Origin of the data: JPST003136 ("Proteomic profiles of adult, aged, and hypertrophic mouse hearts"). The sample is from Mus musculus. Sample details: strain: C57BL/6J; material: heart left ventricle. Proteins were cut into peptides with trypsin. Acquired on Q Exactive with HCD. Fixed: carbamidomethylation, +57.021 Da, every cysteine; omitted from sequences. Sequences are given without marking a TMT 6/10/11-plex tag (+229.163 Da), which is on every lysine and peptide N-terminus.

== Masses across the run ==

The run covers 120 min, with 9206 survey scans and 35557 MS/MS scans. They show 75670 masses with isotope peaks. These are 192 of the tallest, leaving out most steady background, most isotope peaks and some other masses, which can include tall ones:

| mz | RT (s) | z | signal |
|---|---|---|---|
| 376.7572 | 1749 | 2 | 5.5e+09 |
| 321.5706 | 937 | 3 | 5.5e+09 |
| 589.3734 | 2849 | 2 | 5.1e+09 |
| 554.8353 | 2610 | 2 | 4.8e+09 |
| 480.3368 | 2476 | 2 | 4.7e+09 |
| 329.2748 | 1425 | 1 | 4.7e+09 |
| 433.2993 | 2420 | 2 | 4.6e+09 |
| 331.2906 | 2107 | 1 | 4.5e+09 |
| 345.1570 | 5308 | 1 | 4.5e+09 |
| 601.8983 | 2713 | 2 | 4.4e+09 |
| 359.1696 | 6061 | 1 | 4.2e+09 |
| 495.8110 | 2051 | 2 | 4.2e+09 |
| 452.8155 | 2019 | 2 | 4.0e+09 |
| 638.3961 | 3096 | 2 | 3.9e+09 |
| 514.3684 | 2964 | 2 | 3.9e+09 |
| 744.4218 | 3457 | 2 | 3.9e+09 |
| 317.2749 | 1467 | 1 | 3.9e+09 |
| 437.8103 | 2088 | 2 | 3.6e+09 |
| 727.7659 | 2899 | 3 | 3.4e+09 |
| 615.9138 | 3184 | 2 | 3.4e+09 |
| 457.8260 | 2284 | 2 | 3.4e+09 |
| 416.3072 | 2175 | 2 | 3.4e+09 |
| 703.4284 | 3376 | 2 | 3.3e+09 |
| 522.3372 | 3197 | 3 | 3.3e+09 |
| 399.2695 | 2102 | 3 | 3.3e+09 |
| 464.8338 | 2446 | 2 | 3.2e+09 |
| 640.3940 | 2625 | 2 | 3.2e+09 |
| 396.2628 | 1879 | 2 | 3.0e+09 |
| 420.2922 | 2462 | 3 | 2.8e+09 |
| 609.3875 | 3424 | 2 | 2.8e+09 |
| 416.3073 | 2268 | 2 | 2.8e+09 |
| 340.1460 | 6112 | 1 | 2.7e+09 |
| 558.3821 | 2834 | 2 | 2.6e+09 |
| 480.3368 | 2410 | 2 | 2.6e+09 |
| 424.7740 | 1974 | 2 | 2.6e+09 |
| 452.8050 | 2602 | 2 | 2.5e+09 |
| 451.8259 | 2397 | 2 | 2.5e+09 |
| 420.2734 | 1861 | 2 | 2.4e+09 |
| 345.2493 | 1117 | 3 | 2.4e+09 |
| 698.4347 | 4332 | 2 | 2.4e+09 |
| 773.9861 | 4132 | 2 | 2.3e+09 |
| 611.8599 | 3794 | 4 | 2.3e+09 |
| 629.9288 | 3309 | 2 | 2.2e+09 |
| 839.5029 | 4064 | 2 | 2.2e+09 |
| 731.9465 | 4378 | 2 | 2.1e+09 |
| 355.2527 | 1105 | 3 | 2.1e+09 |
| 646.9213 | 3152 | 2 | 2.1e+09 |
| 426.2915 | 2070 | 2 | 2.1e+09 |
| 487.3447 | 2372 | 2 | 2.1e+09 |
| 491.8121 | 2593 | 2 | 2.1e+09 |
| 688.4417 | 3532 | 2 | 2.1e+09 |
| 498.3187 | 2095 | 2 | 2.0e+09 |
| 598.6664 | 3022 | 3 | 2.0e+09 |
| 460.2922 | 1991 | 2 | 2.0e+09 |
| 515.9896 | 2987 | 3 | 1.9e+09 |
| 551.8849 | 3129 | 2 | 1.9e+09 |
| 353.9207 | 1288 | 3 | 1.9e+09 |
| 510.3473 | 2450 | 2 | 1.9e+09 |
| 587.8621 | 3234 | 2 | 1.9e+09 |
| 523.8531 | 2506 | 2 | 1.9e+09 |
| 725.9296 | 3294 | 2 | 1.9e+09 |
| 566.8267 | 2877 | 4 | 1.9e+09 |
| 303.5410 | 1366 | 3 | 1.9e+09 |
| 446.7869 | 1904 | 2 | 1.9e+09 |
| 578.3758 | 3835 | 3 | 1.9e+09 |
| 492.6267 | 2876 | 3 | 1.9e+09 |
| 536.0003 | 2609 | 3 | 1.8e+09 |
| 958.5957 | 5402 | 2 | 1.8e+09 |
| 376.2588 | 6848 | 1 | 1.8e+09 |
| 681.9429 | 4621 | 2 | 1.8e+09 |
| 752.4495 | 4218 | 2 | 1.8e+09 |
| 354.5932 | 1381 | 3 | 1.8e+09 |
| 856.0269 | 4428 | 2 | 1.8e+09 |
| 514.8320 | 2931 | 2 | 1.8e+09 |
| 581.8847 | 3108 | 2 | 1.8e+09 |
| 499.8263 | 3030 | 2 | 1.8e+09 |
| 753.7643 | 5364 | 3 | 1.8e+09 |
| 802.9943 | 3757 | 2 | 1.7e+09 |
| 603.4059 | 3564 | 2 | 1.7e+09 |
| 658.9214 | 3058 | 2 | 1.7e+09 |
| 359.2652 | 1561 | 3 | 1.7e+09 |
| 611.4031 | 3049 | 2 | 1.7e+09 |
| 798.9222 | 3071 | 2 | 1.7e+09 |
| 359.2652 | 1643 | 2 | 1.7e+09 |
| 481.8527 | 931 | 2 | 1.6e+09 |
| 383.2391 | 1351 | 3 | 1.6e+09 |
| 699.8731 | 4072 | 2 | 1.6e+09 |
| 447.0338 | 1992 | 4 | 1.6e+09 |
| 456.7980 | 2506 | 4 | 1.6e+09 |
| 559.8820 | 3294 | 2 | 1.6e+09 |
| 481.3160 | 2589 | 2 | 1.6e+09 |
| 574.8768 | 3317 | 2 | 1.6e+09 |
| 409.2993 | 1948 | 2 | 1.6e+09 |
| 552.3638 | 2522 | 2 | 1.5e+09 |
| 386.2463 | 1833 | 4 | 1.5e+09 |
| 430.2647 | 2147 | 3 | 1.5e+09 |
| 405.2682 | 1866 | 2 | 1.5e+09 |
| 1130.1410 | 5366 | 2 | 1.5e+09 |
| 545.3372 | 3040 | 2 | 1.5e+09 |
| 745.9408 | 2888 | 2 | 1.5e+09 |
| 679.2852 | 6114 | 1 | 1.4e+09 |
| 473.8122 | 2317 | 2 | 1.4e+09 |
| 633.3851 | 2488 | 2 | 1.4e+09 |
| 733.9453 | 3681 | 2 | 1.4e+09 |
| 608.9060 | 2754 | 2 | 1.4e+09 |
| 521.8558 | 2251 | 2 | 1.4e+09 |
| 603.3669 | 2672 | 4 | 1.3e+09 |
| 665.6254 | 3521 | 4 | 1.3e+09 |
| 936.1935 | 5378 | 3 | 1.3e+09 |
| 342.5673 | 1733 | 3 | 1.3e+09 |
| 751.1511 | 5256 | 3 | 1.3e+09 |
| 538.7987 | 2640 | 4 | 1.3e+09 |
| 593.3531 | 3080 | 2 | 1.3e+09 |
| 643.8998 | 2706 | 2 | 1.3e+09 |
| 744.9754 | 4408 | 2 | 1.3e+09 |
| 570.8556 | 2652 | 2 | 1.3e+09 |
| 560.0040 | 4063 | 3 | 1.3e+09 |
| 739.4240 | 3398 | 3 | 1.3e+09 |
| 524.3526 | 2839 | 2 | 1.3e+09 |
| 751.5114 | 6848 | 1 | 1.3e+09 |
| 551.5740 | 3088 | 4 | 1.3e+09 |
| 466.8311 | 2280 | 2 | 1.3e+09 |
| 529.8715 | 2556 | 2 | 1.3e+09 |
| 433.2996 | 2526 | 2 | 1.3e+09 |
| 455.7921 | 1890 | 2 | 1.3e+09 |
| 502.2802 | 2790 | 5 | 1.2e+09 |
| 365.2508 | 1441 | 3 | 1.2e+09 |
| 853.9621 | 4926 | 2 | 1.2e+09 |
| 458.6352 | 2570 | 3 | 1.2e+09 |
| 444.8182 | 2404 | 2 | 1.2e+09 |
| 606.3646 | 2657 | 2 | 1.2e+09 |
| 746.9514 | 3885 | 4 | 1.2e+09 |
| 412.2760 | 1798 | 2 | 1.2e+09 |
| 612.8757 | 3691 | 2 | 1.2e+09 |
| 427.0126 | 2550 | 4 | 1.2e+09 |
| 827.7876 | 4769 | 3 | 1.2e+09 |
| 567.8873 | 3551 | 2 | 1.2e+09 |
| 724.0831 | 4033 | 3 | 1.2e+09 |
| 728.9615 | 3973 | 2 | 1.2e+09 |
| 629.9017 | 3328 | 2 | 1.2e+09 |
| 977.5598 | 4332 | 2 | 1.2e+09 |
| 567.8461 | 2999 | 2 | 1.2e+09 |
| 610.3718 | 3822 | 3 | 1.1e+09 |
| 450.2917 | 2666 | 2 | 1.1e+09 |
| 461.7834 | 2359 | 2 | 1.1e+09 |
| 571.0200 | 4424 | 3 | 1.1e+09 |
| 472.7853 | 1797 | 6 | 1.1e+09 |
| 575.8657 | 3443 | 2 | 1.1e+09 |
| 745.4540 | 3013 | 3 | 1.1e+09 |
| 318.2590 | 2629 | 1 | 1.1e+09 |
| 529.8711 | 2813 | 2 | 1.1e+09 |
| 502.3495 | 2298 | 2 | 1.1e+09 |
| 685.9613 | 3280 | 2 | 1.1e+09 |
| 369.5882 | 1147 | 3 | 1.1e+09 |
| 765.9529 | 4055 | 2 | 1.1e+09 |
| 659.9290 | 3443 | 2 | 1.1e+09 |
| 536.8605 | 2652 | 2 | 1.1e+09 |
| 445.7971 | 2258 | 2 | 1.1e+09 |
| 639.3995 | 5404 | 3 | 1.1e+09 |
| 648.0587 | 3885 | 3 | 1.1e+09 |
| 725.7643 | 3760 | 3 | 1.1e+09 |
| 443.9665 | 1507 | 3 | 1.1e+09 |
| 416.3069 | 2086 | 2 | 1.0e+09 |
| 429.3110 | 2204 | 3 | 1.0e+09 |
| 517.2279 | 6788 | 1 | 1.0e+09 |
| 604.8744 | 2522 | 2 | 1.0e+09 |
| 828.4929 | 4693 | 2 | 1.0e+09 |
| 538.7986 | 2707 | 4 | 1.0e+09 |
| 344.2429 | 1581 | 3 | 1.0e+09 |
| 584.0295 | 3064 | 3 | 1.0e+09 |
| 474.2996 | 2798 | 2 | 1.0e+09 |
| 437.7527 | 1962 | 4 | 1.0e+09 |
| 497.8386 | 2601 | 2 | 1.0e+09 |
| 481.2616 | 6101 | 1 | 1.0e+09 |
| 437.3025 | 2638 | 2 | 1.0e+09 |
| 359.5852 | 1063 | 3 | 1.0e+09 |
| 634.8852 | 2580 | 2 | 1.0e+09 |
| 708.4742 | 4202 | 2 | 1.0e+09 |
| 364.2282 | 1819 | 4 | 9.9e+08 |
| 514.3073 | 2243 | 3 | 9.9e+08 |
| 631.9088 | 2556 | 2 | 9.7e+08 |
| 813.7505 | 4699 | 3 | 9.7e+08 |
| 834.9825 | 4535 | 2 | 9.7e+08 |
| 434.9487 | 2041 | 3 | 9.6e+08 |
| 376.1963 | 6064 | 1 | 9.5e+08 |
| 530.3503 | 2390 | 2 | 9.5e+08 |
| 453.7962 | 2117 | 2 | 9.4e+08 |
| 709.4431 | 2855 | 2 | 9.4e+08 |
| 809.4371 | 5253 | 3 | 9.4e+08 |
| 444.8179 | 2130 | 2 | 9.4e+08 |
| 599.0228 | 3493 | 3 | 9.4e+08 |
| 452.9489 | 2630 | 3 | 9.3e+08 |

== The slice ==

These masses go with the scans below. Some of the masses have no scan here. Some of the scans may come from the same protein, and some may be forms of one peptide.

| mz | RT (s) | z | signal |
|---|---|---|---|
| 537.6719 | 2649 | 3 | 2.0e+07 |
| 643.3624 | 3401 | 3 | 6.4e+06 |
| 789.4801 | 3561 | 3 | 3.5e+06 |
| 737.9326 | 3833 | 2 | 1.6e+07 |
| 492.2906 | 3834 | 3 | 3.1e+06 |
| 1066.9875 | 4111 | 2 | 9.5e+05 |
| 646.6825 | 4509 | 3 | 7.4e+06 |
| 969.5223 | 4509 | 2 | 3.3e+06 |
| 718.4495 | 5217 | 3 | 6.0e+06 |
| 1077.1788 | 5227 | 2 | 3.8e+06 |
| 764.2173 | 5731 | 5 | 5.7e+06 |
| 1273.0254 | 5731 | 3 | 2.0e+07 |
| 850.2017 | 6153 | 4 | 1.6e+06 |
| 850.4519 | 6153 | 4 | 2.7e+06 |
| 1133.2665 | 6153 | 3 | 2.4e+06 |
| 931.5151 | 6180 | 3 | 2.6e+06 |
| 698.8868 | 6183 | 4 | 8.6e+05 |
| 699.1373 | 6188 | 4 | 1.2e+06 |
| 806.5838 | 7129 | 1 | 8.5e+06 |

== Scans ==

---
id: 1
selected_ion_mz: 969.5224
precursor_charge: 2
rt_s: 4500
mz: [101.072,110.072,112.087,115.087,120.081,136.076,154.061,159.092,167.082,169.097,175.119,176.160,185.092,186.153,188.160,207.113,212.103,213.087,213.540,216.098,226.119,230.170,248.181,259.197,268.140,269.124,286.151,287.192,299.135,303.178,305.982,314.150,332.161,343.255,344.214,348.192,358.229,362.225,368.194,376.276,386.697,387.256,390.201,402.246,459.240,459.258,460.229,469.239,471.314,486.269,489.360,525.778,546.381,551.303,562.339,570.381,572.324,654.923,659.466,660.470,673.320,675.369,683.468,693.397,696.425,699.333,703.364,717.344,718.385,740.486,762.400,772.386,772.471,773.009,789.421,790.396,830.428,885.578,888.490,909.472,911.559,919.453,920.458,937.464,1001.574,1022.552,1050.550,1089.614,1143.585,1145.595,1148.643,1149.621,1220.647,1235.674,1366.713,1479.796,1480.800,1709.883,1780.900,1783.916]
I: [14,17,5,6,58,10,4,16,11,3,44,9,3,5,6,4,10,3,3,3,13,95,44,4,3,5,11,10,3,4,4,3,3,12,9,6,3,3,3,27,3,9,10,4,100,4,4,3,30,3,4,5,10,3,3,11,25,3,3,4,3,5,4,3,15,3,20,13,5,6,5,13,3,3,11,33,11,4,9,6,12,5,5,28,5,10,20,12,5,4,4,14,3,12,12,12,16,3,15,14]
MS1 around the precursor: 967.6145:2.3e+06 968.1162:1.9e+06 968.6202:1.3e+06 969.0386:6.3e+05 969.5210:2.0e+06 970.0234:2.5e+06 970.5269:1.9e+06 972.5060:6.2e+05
Putative peptide: GGDLMSFLVASQTVQR [almost certain, 99%]
Source protein: Mitochondrial potassium channel ATP-binding subunit (Abcb8, Q9CXJ4)
Matched peaks: 101.072 = imm. Q, 112.087 = imm. R-NH3, 120.081 = imm. F, 175.119 = y1, 216.098 = int(SQ), 230.170 = whole tag, 259.197 = a1, 286.151 = y2-NH3, 287.192 = b1, 303.178 = y2, 344.214 = b2, 348.192 = int(SFL), 402.246 = y3, 459.240 = b3, 486.269 = y4-NH3, 572.324 = b4, 675.369 = a5, 703.364 = b5, 718.385 = y6, 762.400 = a6, 772.386 = b6-H2O, 789.421 = y7, 790.396 = b6, 888.490 = y8, 909.472 = a7, 919.453 = b7-H2O, 920.458 = b7-H2O 13C, 937.464 = b7, 1001.574 = y9, 1022.552 = a8, 1050.550 = b8, 1148.643 = y10, 1149.621 = b9, 1220.647 = b10, 1235.674 = y11, 1366.713 = y12, 1479.796 = y13, 1480.800 = y13 13C

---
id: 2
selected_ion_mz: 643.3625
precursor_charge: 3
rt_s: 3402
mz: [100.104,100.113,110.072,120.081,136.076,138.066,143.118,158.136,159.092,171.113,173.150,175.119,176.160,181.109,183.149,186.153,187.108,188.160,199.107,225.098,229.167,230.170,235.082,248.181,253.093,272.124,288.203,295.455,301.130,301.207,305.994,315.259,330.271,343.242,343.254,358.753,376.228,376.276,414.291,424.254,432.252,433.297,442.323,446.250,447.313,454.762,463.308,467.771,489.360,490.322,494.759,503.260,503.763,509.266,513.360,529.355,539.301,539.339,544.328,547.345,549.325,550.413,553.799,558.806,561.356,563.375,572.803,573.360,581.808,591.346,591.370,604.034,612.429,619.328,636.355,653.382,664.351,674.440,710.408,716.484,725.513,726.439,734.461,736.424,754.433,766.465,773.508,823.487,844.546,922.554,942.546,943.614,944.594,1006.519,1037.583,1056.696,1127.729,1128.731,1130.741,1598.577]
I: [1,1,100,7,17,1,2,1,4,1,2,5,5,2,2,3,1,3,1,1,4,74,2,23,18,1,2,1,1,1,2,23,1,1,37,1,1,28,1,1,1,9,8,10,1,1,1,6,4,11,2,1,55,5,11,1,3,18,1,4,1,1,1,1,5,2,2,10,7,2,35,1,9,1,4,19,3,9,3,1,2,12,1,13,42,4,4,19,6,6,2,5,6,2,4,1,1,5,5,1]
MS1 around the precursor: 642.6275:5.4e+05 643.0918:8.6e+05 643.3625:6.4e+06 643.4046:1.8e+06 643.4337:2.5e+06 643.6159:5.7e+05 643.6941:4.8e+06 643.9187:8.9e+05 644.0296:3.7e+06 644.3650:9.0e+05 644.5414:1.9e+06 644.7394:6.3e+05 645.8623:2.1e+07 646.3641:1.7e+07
Putative peptide: IFTYHDVGLNYK [almost certain, 99%]
Source protein: Protein NDRG2 (Ndrg2, Q9QYG0)
Matched peaks: 110.072 = imm. H, 120.081 = imm. F, 136.076 = imm. Y, 143.118 = int(GL-CO), 171.113 = int(GL), 225.098 = int(HD-CO), 230.170 = whole tag, 253.093 = int(HD), 272.124 = int(DVG), 301.130 = int(YH), 315.259 = a1, 343.254 = b1, 376.276 = y1, 446.250 = b5++, 490.322 = b2, 494.759 = b6-H2O++, 503.763 = b6++, 539.339 = y2, 563.375 = a3, 572.803 = b8-H2O++, 573.360 = b3-H2O, 581.808 = b8++, 591.370 = b3, 636.355 = y3-NH3, 653.382 = y3, 726.439 = a4, 736.424 = b4-H2O, 754.433 = b4, 766.465 = y4, 823.487 = y5, 922.554 = y6, 1006.519 = b6, 1037.583 = y7

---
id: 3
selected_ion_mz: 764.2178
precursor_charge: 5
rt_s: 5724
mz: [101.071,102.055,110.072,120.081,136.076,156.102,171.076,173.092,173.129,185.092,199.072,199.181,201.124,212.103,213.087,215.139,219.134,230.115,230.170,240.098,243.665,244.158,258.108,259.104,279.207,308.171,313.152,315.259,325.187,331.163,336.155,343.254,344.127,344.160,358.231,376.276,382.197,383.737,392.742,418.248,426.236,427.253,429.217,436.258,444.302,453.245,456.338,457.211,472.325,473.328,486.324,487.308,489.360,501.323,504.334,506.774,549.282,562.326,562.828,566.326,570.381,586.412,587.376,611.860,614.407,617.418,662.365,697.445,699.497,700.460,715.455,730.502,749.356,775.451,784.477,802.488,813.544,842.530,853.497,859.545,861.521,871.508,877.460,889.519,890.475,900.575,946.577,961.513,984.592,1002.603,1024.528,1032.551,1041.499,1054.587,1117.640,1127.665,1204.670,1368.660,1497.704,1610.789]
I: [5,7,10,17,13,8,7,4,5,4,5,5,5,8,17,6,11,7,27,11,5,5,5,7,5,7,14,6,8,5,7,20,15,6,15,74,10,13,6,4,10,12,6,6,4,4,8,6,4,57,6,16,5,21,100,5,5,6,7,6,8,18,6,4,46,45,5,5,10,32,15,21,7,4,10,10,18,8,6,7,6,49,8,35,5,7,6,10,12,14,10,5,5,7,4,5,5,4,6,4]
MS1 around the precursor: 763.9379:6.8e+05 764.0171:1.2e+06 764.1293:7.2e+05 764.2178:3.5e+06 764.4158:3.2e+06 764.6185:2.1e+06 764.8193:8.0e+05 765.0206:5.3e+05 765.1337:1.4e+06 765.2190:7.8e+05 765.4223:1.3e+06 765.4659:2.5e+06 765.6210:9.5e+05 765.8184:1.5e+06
Putative peptide: LTGLTSSIPDMILGHLFSQEELSGNSELIQK isolated at M+1 [almost certain, 98%]
Source protein: Protein NDRG2 (Ndrg2, Q9QYG0)
Matched peaks: 101.071 = imm. Q, 102.055 = imm. E, 110.072 = imm. H, 120.081 = imm. F, 173.129 = int(SI-CO), 185.092 = int(PD-CO), 201.124 = int(SI), 213.087 = int(PD), 215.139 = int(LT), 230.115 = int(QE-CO), 230.170 = whole tag, 240.098 = int(QE-H2O), 244.158 = y2-NH3++, 258.108 = int(QE), 259.104 = int(SGN), 308.171 = int(LGH), 315.259 = a1, 343.254 = b1, 344.127 = int(PDM), 376.276 = y1, 444.302 = b2, 457.211 = int(IPDM), 473.328 = a3, 486.324 = y2-H2O, 487.308 = y2-NH3, 501.323 = b3, 504.334 = y2, 586.412 = a4, 614.407 = b4, 617.418 = y3, 697.445 = b5-H2O, 715.455 = b5, 730.502 = y4, 784.477 = b6-H2O, 802.488 = b6, 859.545 = y5, 861.521 = a7, 871.508 = b7-H2O, 889.519 = b7, 946.577 = y6, 984.592 = b8-H2O, 1002.603 = b8, 1117.640 = y8, 1204.670 = y9

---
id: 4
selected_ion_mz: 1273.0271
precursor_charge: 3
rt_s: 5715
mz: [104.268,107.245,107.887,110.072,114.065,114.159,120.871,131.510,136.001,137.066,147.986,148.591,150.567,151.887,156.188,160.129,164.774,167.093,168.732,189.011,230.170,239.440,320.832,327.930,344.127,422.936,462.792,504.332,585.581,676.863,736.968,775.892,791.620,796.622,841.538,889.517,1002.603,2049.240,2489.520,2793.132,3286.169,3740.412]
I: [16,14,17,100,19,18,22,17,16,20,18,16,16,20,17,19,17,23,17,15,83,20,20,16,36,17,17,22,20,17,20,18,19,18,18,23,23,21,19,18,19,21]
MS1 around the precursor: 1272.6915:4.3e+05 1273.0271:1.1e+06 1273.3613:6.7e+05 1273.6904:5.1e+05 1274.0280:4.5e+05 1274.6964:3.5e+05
Putative peptide: LTGLTSSIPDMILGHLFSQEELSGNSELIQK isolated at M+1 [about even, 60%]
Source protein: Protein NDRG2 (Ndrg2, Q9QYG0), if the peptide is right
Matched peaks: 110.072 = imm. H, 230.170 = whole tag, 504.332 = y2, 841.538 = y5-H2O, 889.517 = b7, 1002.603 = b8

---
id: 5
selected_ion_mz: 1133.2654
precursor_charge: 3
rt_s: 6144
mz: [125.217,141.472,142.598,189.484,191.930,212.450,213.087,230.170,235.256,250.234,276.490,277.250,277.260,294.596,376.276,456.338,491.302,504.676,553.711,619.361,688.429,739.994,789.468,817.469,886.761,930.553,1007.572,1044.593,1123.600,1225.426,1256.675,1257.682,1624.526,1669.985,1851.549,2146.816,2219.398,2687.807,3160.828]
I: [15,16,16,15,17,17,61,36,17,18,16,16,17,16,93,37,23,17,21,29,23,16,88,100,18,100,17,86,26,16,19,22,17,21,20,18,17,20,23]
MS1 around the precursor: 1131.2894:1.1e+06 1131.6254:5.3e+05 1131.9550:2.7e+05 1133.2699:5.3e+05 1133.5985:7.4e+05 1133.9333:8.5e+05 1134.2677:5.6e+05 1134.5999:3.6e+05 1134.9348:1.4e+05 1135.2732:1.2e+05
Putative peptide: LLTMEINPDYAAITQQMLDFAGLQDK [highly likely, 90%]
Source protein: Catechol O-methyltransferase (Comt, O88587)
Matched peaks: 213.087 = int(PD), 230.170 = whole tag, 376.276 = y1, 456.338 = b2, 491.302 = y2, 619.361 = y3, 688.429 = b4, 789.468 = y5, 817.469 = b5, 930.553 = b6, 1007.572 = y7, 1044.593 = b7, 1256.675 = b9, 1257.682 = b9 13C

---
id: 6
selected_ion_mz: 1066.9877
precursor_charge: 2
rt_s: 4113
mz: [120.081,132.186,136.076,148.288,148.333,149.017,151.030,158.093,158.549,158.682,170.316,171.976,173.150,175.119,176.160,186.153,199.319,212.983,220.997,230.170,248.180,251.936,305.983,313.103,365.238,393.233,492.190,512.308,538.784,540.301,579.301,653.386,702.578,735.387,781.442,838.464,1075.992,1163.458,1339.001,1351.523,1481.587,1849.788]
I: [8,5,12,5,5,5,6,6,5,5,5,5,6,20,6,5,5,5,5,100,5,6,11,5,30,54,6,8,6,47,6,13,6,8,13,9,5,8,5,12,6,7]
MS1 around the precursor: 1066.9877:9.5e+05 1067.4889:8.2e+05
Putative peptide: YFLQGMGYMASSCMTR isolated at M+1 [highly likely, 90%]
Source protein: Protein NDRG2 (Ndrg2, Q9QYG0)
Matched peaks: 120.081 = imm. F, 136.076 = imm. Y, 158.093 = y1-NH3, 175.119 = y1, 230.170 = whole tag, 365.238 = a1, 393.233 = b1, 512.308 = a2, 540.301 = b2, 653.386 = b3, 781.442 = b4, 838.464 = b5, 1163.458 = y10, 1351.523 = y12

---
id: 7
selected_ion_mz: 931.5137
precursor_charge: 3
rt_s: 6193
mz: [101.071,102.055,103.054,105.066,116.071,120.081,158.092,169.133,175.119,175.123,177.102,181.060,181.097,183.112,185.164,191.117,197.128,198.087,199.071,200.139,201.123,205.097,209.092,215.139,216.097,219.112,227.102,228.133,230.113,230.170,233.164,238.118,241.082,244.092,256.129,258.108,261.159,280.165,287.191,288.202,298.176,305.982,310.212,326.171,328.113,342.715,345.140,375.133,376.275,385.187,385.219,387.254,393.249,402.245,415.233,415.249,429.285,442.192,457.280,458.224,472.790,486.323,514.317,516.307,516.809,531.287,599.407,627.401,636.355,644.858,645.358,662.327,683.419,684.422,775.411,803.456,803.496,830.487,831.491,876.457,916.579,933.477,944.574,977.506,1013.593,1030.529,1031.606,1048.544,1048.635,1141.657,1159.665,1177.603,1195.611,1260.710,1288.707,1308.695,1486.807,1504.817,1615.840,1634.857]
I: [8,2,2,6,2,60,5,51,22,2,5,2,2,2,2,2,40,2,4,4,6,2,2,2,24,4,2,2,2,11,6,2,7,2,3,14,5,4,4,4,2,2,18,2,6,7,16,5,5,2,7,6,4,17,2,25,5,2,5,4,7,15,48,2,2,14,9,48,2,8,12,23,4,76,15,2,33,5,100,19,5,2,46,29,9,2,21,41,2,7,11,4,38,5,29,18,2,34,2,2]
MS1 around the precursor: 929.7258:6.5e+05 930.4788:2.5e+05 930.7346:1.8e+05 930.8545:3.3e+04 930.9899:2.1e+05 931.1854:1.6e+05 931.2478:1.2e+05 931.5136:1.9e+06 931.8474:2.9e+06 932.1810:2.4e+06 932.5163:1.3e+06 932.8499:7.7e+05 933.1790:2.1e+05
Putative peptide: GQVIGFISQEPVLFATTIMENIR [almost certain, 99%]
Source protein: Mitochondrial potassium channel ATP-binding subunit (Abcb8, Q9CXJ4)
Matched peaks: 101.071 = imm. Q, 102.055 = imm. E, 120.081 = imm. F, 158.092 = y1-NH3, 169.133 = int(PV-CO), 175.119 = y1, 177.102 = int(GF-CO), 183.112 = int(IS-H2O), 191.117 = int(FA-CO), 197.128 = int(PV), 198.087 = int(SQ-H2O), 200.139 = int(QV-CO), 201.123 = int(IS), 205.097 = int(GF), 209.092 = int(EP-H2O), 215.139 = int(TI), 216.097 = int(SQ), 219.112 = int(FA), 227.102 = int(EP), 228.133 = int(QV), 230.113 = int(QE-CO), 230.170 = whole tag, 233.164 = int(FI-CO), 244.092 = int(EN), 258.108 = int(QE), 261.159 = int(FI), 287.191 = b1, 288.202 = y2, 310.212 = int(PVL), 326.171 = int(EPV), 345.140 = int(SQE), 375.133 = int(MEN), 385.219 = y3-NH3, 387.254 = a2, 402.245 = y3, 415.249 = b2, 442.192 = int(SQEP), 457.280 = int(PVLF), 458.224 = int(ISQE), 486.323 = a3, 514.317 = b3, 531.287 = y4, 599.407 = a4, 627.401 = b4, 662.327 = y5, 684.422 = b5, 775.411 = y6, 803.496 = a6, 831.491 = b6, 876.457 = y7, 916.579 = a7, 944.574 = b7, 977.506 = y8, 1013.593 = b8-H2O, 1030.529 = y9-H2O, 1031.606 = b8, 1048.544 = y9, 1141.657 = b9-H2O, 1159.665 = b9, 1177.603 = y10-H2O, 1195.611 = y10, 1260.710 = a10, 1288.707 = b10, 1308.695 = y11, 1486.807 = y13-H2O, 1504.817 = y13, 1615.840 = y14-H2O

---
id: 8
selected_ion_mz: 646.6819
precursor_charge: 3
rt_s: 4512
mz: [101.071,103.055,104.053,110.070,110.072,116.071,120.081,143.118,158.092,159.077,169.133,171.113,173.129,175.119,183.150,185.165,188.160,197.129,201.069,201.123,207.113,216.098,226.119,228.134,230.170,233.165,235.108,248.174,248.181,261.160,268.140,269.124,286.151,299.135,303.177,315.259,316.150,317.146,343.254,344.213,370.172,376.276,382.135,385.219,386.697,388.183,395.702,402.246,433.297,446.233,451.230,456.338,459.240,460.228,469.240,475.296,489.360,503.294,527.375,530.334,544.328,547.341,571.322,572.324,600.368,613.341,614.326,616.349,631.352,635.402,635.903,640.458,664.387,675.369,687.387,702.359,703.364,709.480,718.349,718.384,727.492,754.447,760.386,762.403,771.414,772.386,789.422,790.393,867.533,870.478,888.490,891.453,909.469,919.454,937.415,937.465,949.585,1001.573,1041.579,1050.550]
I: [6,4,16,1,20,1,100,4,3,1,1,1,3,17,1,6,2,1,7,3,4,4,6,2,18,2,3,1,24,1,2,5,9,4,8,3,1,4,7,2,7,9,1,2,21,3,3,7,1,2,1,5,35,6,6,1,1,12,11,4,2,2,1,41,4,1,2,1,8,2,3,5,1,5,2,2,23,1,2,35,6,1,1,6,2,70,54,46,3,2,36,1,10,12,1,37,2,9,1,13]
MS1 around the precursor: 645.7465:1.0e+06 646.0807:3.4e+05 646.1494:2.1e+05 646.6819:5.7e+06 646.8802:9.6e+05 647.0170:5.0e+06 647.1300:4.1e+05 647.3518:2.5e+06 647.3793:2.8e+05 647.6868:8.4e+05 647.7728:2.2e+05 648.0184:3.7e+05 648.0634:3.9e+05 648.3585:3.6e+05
The same neutral mass as scan 1, in a different charge state and at about the same time. Recurring here: that scan's b8, y1, y2, y3, y6, y7, y8 and y9.
Putative peptide: GGDLMSFLVASQTVQR [almost certain, 99%]
Source protein: Mitochondrial potassium channel ATP-binding subunit (Abcb8, Q9CXJ4)
Matched peaks: 101.071 = imm. Q, 104.053 = imm. M, 120.081 = imm. F, 143.118 = int(VA-CO), 158.092 = y1-NH3, 159.077 = int(AS), 171.113 = int(VA), 173.129 = int(TV-CO), 175.119 = y1, 201.123 = int(TV), 207.113 = int(SF-CO), 216.098 = int(SQ), 228.134 = int(VQ), 230.170 = whole tag, 233.165 = int(FL-CO), 235.108 = int(SF), 261.160 = int(FL), 286.151 = y2-NH3, 299.135 = int(SQT-H2O), 303.177 = y2, 317.146 = int(SQT), 344.213 = b2, 385.219 = y3-NH3, 386.697 = y7-NH3++, 388.183 = int(ASQT), 402.246 = y3, 459.240 = b3, 503.294 = y4, 544.328 = a4, 572.324 = b4, 613.341 = y5-H2O, 614.326 = y5-NH3, 631.352 = y5, 675.369 = a5, 703.364 = b5, 718.384 = y6, 762.403 = a6, 771.414 = y7-H2O, 772.386 = b6-H2O, 789.422 = y7, 790.393 = b6, 870.478 = y8-H2O, 888.490 = y8, 909.469 = a7, 919.454 = b7-H2O, 937.465 = b7, 1001.573 = y9, 1050.550 = b8

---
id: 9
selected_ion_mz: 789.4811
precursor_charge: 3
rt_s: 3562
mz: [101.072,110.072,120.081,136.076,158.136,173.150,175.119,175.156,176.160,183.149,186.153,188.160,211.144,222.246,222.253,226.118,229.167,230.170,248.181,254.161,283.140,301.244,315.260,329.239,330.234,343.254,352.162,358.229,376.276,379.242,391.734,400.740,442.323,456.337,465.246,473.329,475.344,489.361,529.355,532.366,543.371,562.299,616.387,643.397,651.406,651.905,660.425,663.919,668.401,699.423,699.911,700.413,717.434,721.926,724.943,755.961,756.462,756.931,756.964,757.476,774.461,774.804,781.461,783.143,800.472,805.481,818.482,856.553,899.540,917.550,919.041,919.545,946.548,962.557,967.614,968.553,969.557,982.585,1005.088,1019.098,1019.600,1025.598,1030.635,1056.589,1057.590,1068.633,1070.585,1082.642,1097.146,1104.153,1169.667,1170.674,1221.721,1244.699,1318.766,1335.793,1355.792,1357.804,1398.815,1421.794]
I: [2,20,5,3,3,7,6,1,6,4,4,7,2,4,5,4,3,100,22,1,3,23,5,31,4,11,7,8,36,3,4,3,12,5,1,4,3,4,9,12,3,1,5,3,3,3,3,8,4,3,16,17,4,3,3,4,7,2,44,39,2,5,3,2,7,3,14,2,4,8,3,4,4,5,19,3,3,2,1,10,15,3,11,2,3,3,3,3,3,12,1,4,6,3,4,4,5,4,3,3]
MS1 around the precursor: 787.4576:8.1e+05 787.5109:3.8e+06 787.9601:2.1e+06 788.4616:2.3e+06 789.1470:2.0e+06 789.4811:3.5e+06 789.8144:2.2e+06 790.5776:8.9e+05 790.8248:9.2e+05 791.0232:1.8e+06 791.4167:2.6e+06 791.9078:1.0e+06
Putative peptide: unidentified

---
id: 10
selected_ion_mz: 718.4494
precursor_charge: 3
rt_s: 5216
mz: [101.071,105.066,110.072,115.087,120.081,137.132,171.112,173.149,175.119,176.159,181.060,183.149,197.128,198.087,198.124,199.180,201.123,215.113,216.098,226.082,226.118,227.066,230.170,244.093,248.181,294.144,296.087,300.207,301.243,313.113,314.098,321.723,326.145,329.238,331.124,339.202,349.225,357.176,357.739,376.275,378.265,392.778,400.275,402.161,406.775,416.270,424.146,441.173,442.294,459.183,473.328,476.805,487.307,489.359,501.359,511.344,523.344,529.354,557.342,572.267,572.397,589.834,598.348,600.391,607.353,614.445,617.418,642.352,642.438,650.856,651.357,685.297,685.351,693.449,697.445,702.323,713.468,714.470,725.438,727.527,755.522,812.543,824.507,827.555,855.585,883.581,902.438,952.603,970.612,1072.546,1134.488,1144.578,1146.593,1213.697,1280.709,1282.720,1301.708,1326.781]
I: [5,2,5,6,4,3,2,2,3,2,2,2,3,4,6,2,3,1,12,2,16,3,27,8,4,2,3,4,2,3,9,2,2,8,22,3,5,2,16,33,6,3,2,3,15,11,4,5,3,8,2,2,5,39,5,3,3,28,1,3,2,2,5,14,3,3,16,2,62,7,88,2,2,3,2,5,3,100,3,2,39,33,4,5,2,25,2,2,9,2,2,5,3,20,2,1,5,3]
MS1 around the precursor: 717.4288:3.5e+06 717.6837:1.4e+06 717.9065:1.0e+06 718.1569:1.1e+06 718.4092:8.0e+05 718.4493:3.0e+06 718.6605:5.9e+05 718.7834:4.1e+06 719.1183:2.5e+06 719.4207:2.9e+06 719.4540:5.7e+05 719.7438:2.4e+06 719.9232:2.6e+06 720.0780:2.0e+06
Putative peptide: VSILIGASQDLIPQLK [almost certain, 99%]
Source protein: Catechol O-methyltransferase (Comt, O88587)
Matched peaks: 101.071 = imm. Q, 171.112 = int(IG), 198.087 = int(SQ-H2O), 198.124 = int(PQ-CO), 201.123 = int(SI), 216.098 = int(SQ), 226.118 = int(PQ), 230.170 = whole tag, 244.093 = int(QD), 301.243 = a1, 313.113 = int(SQD-H2O), 329.238 = b1, 331.124 = int(SQD), 339.202 = int(IPQ), 349.225 = y4-NH3++, 357.176 = int(QDL), 357.739 = y4++, 376.275 = y1, 402.161 = int(ASQD), 416.270 = b2, 489.359 = y2, 501.359 = a3, 511.344 = b3-H2O, 529.354 = b3, 600.391 = y3-NH3, 614.445 = a4, 617.418 = y3, 642.438 = b4, 697.445 = y4-NH3, 714.470 = y4, 727.527 = a5, 755.522 = b5, 812.543 = b6, 827.555 = y5, 855.585 = a7, 883.581 = b7, 952.603 = b8-H2O, 970.612 = b8, 1213.697 = b10, 1326.781 = b11

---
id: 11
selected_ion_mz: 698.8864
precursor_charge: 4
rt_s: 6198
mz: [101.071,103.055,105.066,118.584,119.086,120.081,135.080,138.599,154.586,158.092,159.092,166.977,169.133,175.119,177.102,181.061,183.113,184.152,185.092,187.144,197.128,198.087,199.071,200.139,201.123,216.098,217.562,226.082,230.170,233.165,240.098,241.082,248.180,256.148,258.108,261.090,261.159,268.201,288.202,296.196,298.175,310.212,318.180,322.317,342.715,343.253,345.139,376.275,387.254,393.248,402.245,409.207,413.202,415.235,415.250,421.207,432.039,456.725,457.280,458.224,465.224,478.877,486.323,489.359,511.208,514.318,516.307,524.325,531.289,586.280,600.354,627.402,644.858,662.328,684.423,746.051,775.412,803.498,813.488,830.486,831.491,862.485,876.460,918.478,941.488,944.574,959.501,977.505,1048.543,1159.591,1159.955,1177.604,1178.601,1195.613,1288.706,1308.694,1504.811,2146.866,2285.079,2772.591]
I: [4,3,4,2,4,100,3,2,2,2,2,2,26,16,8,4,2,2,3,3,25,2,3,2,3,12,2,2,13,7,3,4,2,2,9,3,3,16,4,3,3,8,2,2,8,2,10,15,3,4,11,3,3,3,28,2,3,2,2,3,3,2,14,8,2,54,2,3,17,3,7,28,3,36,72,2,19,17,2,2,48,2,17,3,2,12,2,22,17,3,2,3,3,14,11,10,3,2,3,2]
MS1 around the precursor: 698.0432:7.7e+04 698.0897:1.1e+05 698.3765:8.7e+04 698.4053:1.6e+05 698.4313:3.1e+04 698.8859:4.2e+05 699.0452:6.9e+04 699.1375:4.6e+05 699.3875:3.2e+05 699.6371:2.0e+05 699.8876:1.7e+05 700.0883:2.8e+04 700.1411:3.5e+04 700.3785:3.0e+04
Same neutral mass as scan 7, in a different charge state and at about the same time. Shared peaks include that scan's y5, y6, y7, y8, y9, y10, y11 and y13.
Putative peptide: GQVIGFISQEPVLFATTIMENIR [almost certain, 99%]
Source protein: Mitochondrial potassium channel ATP-binding subunit (Abcb8, Q9CXJ4)
Matched peaks: 101.071 = imm. Q, 120.081 = imm. F, 158.092 = y1-NH3, 169.133 = int(PV-CO), 175.119 = y1, 183.113 = int(IS-H2O), 197.128 = int(PV), 198.087 = int(SQ-H2O), 201.123 = int(IS), 216.098 = int(SQ), 230.170 = whole tag, 233.165 = int(FI-CO), 240.098 = int(QE-H2O), 258.108 = int(QE), 261.090 = int(ME), 261.159 = int(FI), 288.202 = y2, 310.212 = int(PVL), 318.180 = int(IGF), 345.139 = int(SQE), 387.254 = a2, 402.245 = y3, 415.250 = b2, 421.207 = int(FATT), 457.280 = int(PVLF), 458.224 = int(ISQE), 486.323 = a3, 514.318 = b3, 531.289 = y4, 627.402 = b4, 662.328 = y5, 684.423 = b5, 775.412 = y6, 803.498 = a6, 813.488 = b6-H2O, 831.491 = b6, 876.460 = y7, 944.574 = b7, 959.501 = y8-H2O, 977.505 = y8, 1048.543 = y9, 1177.604 = y10-H2O, 1178.601 = y10-H2O 13C, 1195.613 = y10, 1288.706 = b10, 1308.694 = y11, 1504.811 = y13

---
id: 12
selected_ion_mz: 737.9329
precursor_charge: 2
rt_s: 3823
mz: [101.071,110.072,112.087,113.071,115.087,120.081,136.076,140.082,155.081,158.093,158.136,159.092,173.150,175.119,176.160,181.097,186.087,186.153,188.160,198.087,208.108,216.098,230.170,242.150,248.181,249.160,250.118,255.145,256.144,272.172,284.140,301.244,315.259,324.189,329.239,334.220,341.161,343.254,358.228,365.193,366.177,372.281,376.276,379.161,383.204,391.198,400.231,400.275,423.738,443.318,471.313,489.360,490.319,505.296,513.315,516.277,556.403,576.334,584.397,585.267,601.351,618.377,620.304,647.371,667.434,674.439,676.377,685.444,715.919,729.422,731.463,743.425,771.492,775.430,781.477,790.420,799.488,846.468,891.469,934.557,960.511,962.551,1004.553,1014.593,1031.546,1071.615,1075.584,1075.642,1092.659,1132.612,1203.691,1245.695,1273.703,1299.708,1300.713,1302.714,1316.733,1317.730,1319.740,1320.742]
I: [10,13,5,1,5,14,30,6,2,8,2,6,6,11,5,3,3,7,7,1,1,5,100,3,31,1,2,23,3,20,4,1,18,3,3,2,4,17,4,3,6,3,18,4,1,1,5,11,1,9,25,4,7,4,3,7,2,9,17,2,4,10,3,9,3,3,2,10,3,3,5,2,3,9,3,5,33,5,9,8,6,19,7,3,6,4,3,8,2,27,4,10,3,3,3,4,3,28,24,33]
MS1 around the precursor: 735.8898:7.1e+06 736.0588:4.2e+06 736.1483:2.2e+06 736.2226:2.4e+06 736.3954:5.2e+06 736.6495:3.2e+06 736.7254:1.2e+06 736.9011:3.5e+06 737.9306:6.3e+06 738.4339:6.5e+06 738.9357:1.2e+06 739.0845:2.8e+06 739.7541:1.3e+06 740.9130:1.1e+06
Putative peptide: LGALTNYLQPR [almost certain, 99%]
Source protein: Transport and Golgi organization 2 homolog (Tango2, P54797)
Matched peaks: 101.071 = imm. Q, 112.087 = imm. R-NH3, 136.076 = imm. Y, 158.093 = y1-NH3, 175.119 = y1, 230.170 = whole tag, 242.150 = int(GAL), 255.145 = y2-NH3, 272.172 = y2, 315.259 = a1, 343.254 = b1, 372.281 = a2, 379.161 = int(TNY), 383.204 = y3-NH3, 391.198 = int(NYL), 400.231 = y3, 400.275 = b2, 443.318 = a3, 471.313 = b3, 513.315 = y4, 556.403 = a4, 584.397 = b4, 667.434 = b5-H2O, 676.377 = y5, 685.444 = b5, 729.422 = parent-NH3++, 771.492 = a6, 781.477 = b6-H2O, 790.420 = y6, 799.488 = b6, 891.469 = y7, 934.557 = a7, 962.551 = b7, 1004.553 = y8, 1075.584 = y9, 1075.642 = b8, 1132.612 = y10, 1203.691 = b9

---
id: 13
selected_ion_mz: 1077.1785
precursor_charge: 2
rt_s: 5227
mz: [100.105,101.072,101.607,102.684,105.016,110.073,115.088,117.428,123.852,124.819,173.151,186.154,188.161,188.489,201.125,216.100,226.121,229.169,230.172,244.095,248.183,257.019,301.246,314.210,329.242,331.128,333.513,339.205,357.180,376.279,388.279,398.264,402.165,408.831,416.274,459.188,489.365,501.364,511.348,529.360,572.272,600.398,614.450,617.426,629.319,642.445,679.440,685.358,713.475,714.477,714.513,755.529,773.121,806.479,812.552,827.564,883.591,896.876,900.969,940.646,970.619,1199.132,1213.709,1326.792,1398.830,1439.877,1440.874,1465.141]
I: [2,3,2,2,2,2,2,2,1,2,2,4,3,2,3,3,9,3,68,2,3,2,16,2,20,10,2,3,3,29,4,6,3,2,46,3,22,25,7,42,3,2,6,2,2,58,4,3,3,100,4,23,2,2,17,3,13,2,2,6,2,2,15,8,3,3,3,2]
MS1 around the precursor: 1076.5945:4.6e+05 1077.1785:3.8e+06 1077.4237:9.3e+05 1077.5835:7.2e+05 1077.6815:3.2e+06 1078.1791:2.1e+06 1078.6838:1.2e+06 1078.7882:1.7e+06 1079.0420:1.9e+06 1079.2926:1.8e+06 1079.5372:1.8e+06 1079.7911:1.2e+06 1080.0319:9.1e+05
Same neutral mass as scan 10, in a different charge state and at about the same time. The peaks in common include scan 10's b8, b10, b11, y1, y2, y3, y4 and y5.
Putative peptide: VSILIGASQDLIPQLK [highly likely, 90%]
Source protein: Catechol O-methyltransferase (Comt, O88587)
Matched peaks: 101.072 = imm. Q, 201.125 = int(SI), 216.100 = int(SQ), 226.121 = int(PQ), 230.172 = whole tag, 244.095 = int(QD), 301.246 = a1, 314.210 = int(SIL), 329.242 = b1, 331.128 = int(SQD), 339.205 = int(IPQ), 357.180 = int(QDL), 376.279 = y1, 388.279 = a2, 398.264 = b2-H2O, 402.165 = int(ASQD), 416.274 = b2, 489.365 = y2, 501.364 = a3, 511.348 = b3-H2O, 529.360 = b3, 600.398 = y3-NH3, 614.450 = a4, 617.426 = y3, 642.445 = b4, 714.477 = y4, 755.529 = b5, 812.552 = b6, 827.564 = y5, 883.591 = b7, 940.646 = y6, 970.619 = b8, 1213.709 = b10, 1326.792 = b11, 1398.830 = y11, 1439.877 = b12, 1440.874 = b12 13C

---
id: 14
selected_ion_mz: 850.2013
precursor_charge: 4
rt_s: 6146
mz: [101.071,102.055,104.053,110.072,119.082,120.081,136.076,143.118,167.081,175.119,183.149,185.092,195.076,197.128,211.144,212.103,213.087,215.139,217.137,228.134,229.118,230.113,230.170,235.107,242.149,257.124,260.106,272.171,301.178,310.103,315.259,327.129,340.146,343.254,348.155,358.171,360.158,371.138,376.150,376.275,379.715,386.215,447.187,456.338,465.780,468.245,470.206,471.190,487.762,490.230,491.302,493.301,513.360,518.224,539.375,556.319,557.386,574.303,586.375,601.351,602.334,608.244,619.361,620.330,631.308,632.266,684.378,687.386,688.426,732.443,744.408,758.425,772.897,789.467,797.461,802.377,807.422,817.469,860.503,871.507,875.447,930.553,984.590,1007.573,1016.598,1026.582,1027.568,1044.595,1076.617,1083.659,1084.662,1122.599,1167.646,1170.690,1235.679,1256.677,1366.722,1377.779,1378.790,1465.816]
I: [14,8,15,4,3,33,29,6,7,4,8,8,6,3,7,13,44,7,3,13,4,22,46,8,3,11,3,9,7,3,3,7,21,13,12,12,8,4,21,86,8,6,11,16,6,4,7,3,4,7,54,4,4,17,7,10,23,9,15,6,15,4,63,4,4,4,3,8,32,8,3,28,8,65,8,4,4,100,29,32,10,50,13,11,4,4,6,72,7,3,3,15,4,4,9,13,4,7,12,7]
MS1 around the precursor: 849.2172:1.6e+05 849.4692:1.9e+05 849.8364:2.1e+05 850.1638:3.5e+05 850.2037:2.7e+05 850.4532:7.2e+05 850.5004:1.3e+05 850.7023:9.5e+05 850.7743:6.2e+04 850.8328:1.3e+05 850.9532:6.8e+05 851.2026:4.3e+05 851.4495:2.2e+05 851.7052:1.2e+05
Same neutral mass as scan 5, at another charge and at about the same time. Shared peaks include scan 5's b6, b7, b9, y1, y2, y3, y5 and y7.
Putative peptide: LLTMEINPDYAAITQQMLDFAGLQDK [almost certain, 99%]
Source protein: Catechol O-methyltransferase (Comt, O88587)
Matched peaks: 101.071 = imm. Q, 102.055 = imm. E, 104.053 = imm. M, 120.081 = imm. F, 136.076 = imm. Y, 185.092 = int(PD-CO), 197.128 = int(LT-H2O), 212.103 = int(NP), 213.087 = int(PD), 215.139 = int(LT), 228.134 = int(IN), 229.118 = int(LD), 230.113 = int(TQ), 230.170 = whole tag, 235.107 = int(YA), 242.149 = int(LQ), 257.124 = int(QQ), 260.106 = int(QM), 301.178 = y3-H2O++, 315.259 = a1, 327.129 = int(NPD), 343.254 = b1, 358.171 = int(TQQ), 360.158 = int(MLD), 376.150 = int(PDY), 376.275 = y1, 447.187 = int(PDYA), 456.338 = b2, 491.302 = y2, 518.224 = int(PDYAA), 539.375 = b3-H2O, 557.386 = b3, 601.351 = y3-H2O, 602.334 = y3-NH3, 619.361 = y3, 631.308 = int(PDYAAI), 688.426 = b4, 732.443 = y4, 789.467 = y5, 817.469 = b5, 860.503 = y6, 930.553 = b6, 1007.573 = y7, 1016.598 = a7, 1026.582 = b7-H2O, 1027.568 = b7-NH3, 1044.595 = b7, 1122.599 = y8, 1235.679 = y9, 1256.677 = b9, 1366.722 = y10

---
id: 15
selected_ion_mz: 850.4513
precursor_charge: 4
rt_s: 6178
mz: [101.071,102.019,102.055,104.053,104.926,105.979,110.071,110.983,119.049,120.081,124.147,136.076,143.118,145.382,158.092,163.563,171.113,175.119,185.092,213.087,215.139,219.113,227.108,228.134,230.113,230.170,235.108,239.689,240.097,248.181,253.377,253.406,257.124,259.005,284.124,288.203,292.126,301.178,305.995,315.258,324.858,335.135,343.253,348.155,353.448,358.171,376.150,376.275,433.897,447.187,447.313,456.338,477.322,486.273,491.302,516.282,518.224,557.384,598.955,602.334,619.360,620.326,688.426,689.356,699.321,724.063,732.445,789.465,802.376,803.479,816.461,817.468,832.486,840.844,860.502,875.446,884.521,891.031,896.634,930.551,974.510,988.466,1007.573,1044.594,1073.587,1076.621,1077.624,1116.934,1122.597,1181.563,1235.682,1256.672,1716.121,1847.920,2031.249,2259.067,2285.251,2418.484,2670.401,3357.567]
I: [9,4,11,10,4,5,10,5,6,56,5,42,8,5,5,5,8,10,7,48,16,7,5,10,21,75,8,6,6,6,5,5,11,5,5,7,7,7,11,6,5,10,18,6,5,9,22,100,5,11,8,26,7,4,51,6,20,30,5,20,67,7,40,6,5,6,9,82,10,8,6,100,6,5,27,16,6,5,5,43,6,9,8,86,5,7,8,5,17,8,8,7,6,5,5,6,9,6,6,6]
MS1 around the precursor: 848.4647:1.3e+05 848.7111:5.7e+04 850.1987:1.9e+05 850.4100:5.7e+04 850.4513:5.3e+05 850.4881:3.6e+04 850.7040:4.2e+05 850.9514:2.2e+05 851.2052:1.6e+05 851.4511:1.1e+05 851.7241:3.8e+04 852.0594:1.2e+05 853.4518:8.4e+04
Putative peptide: LLTMEINPDYAAITQQMLDFAGLQDK isolated at M+1 [highly likely, 95%]
Source protein: Catechol O-methyltransferase (Comt, O88587)
Matched peaks: 101.071 = imm. Q, 102.055 = imm. E, 104.053 = imm. M, 120.081 = imm. F, 136.076 = imm. Y, 143.118 = int(GL-CO), 171.113 = int(GL), 185.092 = int(PD-CO), 213.087 = int(PD), 215.139 = int(LT), 219.113 = int(FA), 228.134 = int(IN), 230.113 = int(TQ), 230.170 = whole tag, 235.108 = int(YA), 257.124 = int(QQ), 301.178 = y3-H2O++, 315.258 = a1, 343.253 = b1, 358.171 = int(TQQ), 376.150 = int(PDY), 376.275 = y1, 447.187 = int(PDYA), 456.338 = b2, 491.302 = y2, 518.224 = int(PDYAA), 557.384 = b3, 602.334 = y3-NH3, 619.360 = y3, 688.426 = b4, 732.445 = y4, 789.465 = y5, 817.468 = b5, 860.502 = y6, 930.551 = b6, 1007.573 = y7, 1044.594 = b7, 1122.597 = y8, 1235.682 = y9, 1256.672 = b9

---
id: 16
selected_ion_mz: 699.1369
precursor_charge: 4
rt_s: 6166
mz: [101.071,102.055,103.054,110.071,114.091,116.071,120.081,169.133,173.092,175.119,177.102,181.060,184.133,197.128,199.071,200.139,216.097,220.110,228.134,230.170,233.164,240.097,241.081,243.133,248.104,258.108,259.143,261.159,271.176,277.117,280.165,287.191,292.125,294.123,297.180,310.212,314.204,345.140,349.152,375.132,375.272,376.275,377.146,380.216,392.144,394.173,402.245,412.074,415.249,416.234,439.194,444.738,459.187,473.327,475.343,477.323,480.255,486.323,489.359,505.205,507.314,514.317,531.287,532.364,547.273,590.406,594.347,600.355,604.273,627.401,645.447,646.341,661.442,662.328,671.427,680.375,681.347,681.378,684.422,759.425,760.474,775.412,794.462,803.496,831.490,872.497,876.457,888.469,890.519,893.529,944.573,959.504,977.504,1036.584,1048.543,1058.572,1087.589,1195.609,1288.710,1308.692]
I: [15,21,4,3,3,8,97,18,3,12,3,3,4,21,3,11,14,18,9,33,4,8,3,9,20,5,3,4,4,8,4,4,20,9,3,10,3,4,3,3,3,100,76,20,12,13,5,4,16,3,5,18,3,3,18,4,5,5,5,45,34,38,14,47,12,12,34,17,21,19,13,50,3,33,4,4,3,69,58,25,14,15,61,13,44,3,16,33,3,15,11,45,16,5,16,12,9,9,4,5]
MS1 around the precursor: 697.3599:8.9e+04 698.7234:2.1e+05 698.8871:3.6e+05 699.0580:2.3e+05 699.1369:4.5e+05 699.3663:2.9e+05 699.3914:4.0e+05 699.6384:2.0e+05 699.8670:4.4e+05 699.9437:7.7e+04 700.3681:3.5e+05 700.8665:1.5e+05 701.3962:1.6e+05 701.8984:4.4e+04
Putative peptide: GQVIGFISQEPVLFATTIMENIR isolated at M+1 [almost certain, 99%]
Source protein: Mitochondrial potassium channel ATP-binding subunit (Abcb8, Q9CXJ4)
Matched peaks: 101.071 = imm. Q, 102.055 = imm. E, 120.081 = imm. F, 175.119 = y1, 230.170 = whole tag, 271.176 = y2-NH3, 287.191 = b1, 310.212 = int(PVL), 345.140 = int(SQE), 375.132 = int(MEN), 402.245 = y3, 415.249 = b2, 480.255 = y8-H2O++, 486.323 = a3, 514.317 = b3, 531.287 = y4, 627.401 = b4, 646.341 = y11-NH3++, 662.328 = y5, 684.422 = b5, 775.412 = y6, 803.496 = a6, 831.490 = b6, 876.457 = y7, 944.573 = b7, 959.504 = y8-H2O, 977.504 = y8, 1048.543 = y9, 1195.609 = y10, 1288.710 = b10, 1308.692 = y11

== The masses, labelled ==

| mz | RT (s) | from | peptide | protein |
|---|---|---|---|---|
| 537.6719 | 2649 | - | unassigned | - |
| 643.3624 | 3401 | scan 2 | IFTYHDVGLNYK | Ndrg2 |
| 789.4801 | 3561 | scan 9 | unassigned | - |
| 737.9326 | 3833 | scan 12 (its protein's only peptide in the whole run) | LGALTNYLQPR | Tango2 (rests on one peptide) |
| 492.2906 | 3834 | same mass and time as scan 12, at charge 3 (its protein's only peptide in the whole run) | LGALTNYLQPR | Tango2 (rests on one peptide) |
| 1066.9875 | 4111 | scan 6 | YFLQGMGYMASSCMTR isolated at M+1 | Ndrg2 |
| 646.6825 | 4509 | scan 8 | GGDLMSFLVASQTVQR | Abcb8 |
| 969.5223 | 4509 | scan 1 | GGDLMSFLVASQTVQR | Abcb8 |
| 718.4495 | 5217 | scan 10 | VSILIGASQDLIPQLK | Comt |
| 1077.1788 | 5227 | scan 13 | VSILIGASQDLIPQLK | Comt |
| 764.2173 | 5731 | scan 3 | LTGLTSSIPDMILGHLFSQEELSGNSELIQK isolated at M+1 | Ndrg2 |
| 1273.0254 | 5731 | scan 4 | LTGLTSSIPDMILGHLFSQEELSGNSELIQK isolated at M+1 (uncertain) | Ndrg2, if the peptide is right |
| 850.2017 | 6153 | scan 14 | LLTMEINPDYAAITQQMLDFAGLQDK | Comt |
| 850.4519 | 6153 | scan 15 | LLTMEINPDYAAITQQMLDFAGLQDK isolated at M+1 | Comt |
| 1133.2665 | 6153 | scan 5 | LLTMEINPDYAAITQQMLDFAGLQDK | Comt |
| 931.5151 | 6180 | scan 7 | GQVIGFISQEPVLFATTIMENIR | Abcb8 |
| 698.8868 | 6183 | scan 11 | GQVIGFISQEPVLFATTIMENIR | Abcb8 |
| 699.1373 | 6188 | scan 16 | GQVIGFISQEPVLFATTIMENIR isolated at M+1 | Abcb8 |
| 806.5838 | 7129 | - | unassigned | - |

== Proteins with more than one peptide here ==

- Scans 1, 7, 8, 11 and 16: 2 peptides of Mitochondrial potassium channel ATP-binding subunit (Abcb8, Q9CXJ4). These scans cover residues 390-405 and 530-552 of its 717 residues.
- Scans 2, 3 and 6: 3 peptides of Protein NDRG2 (Ndrg2, Q9QYG0). These scans cover residues 65-76, 186-216 and 309-324 of its 371 residues. Scan 4 may belong here too.
- Scans 5, 10, 13, 14 and 15: 2 peptides of Catechol O-methyltransferase (Comt, O88587). These scans cover residues 129-170 of its 265 residues.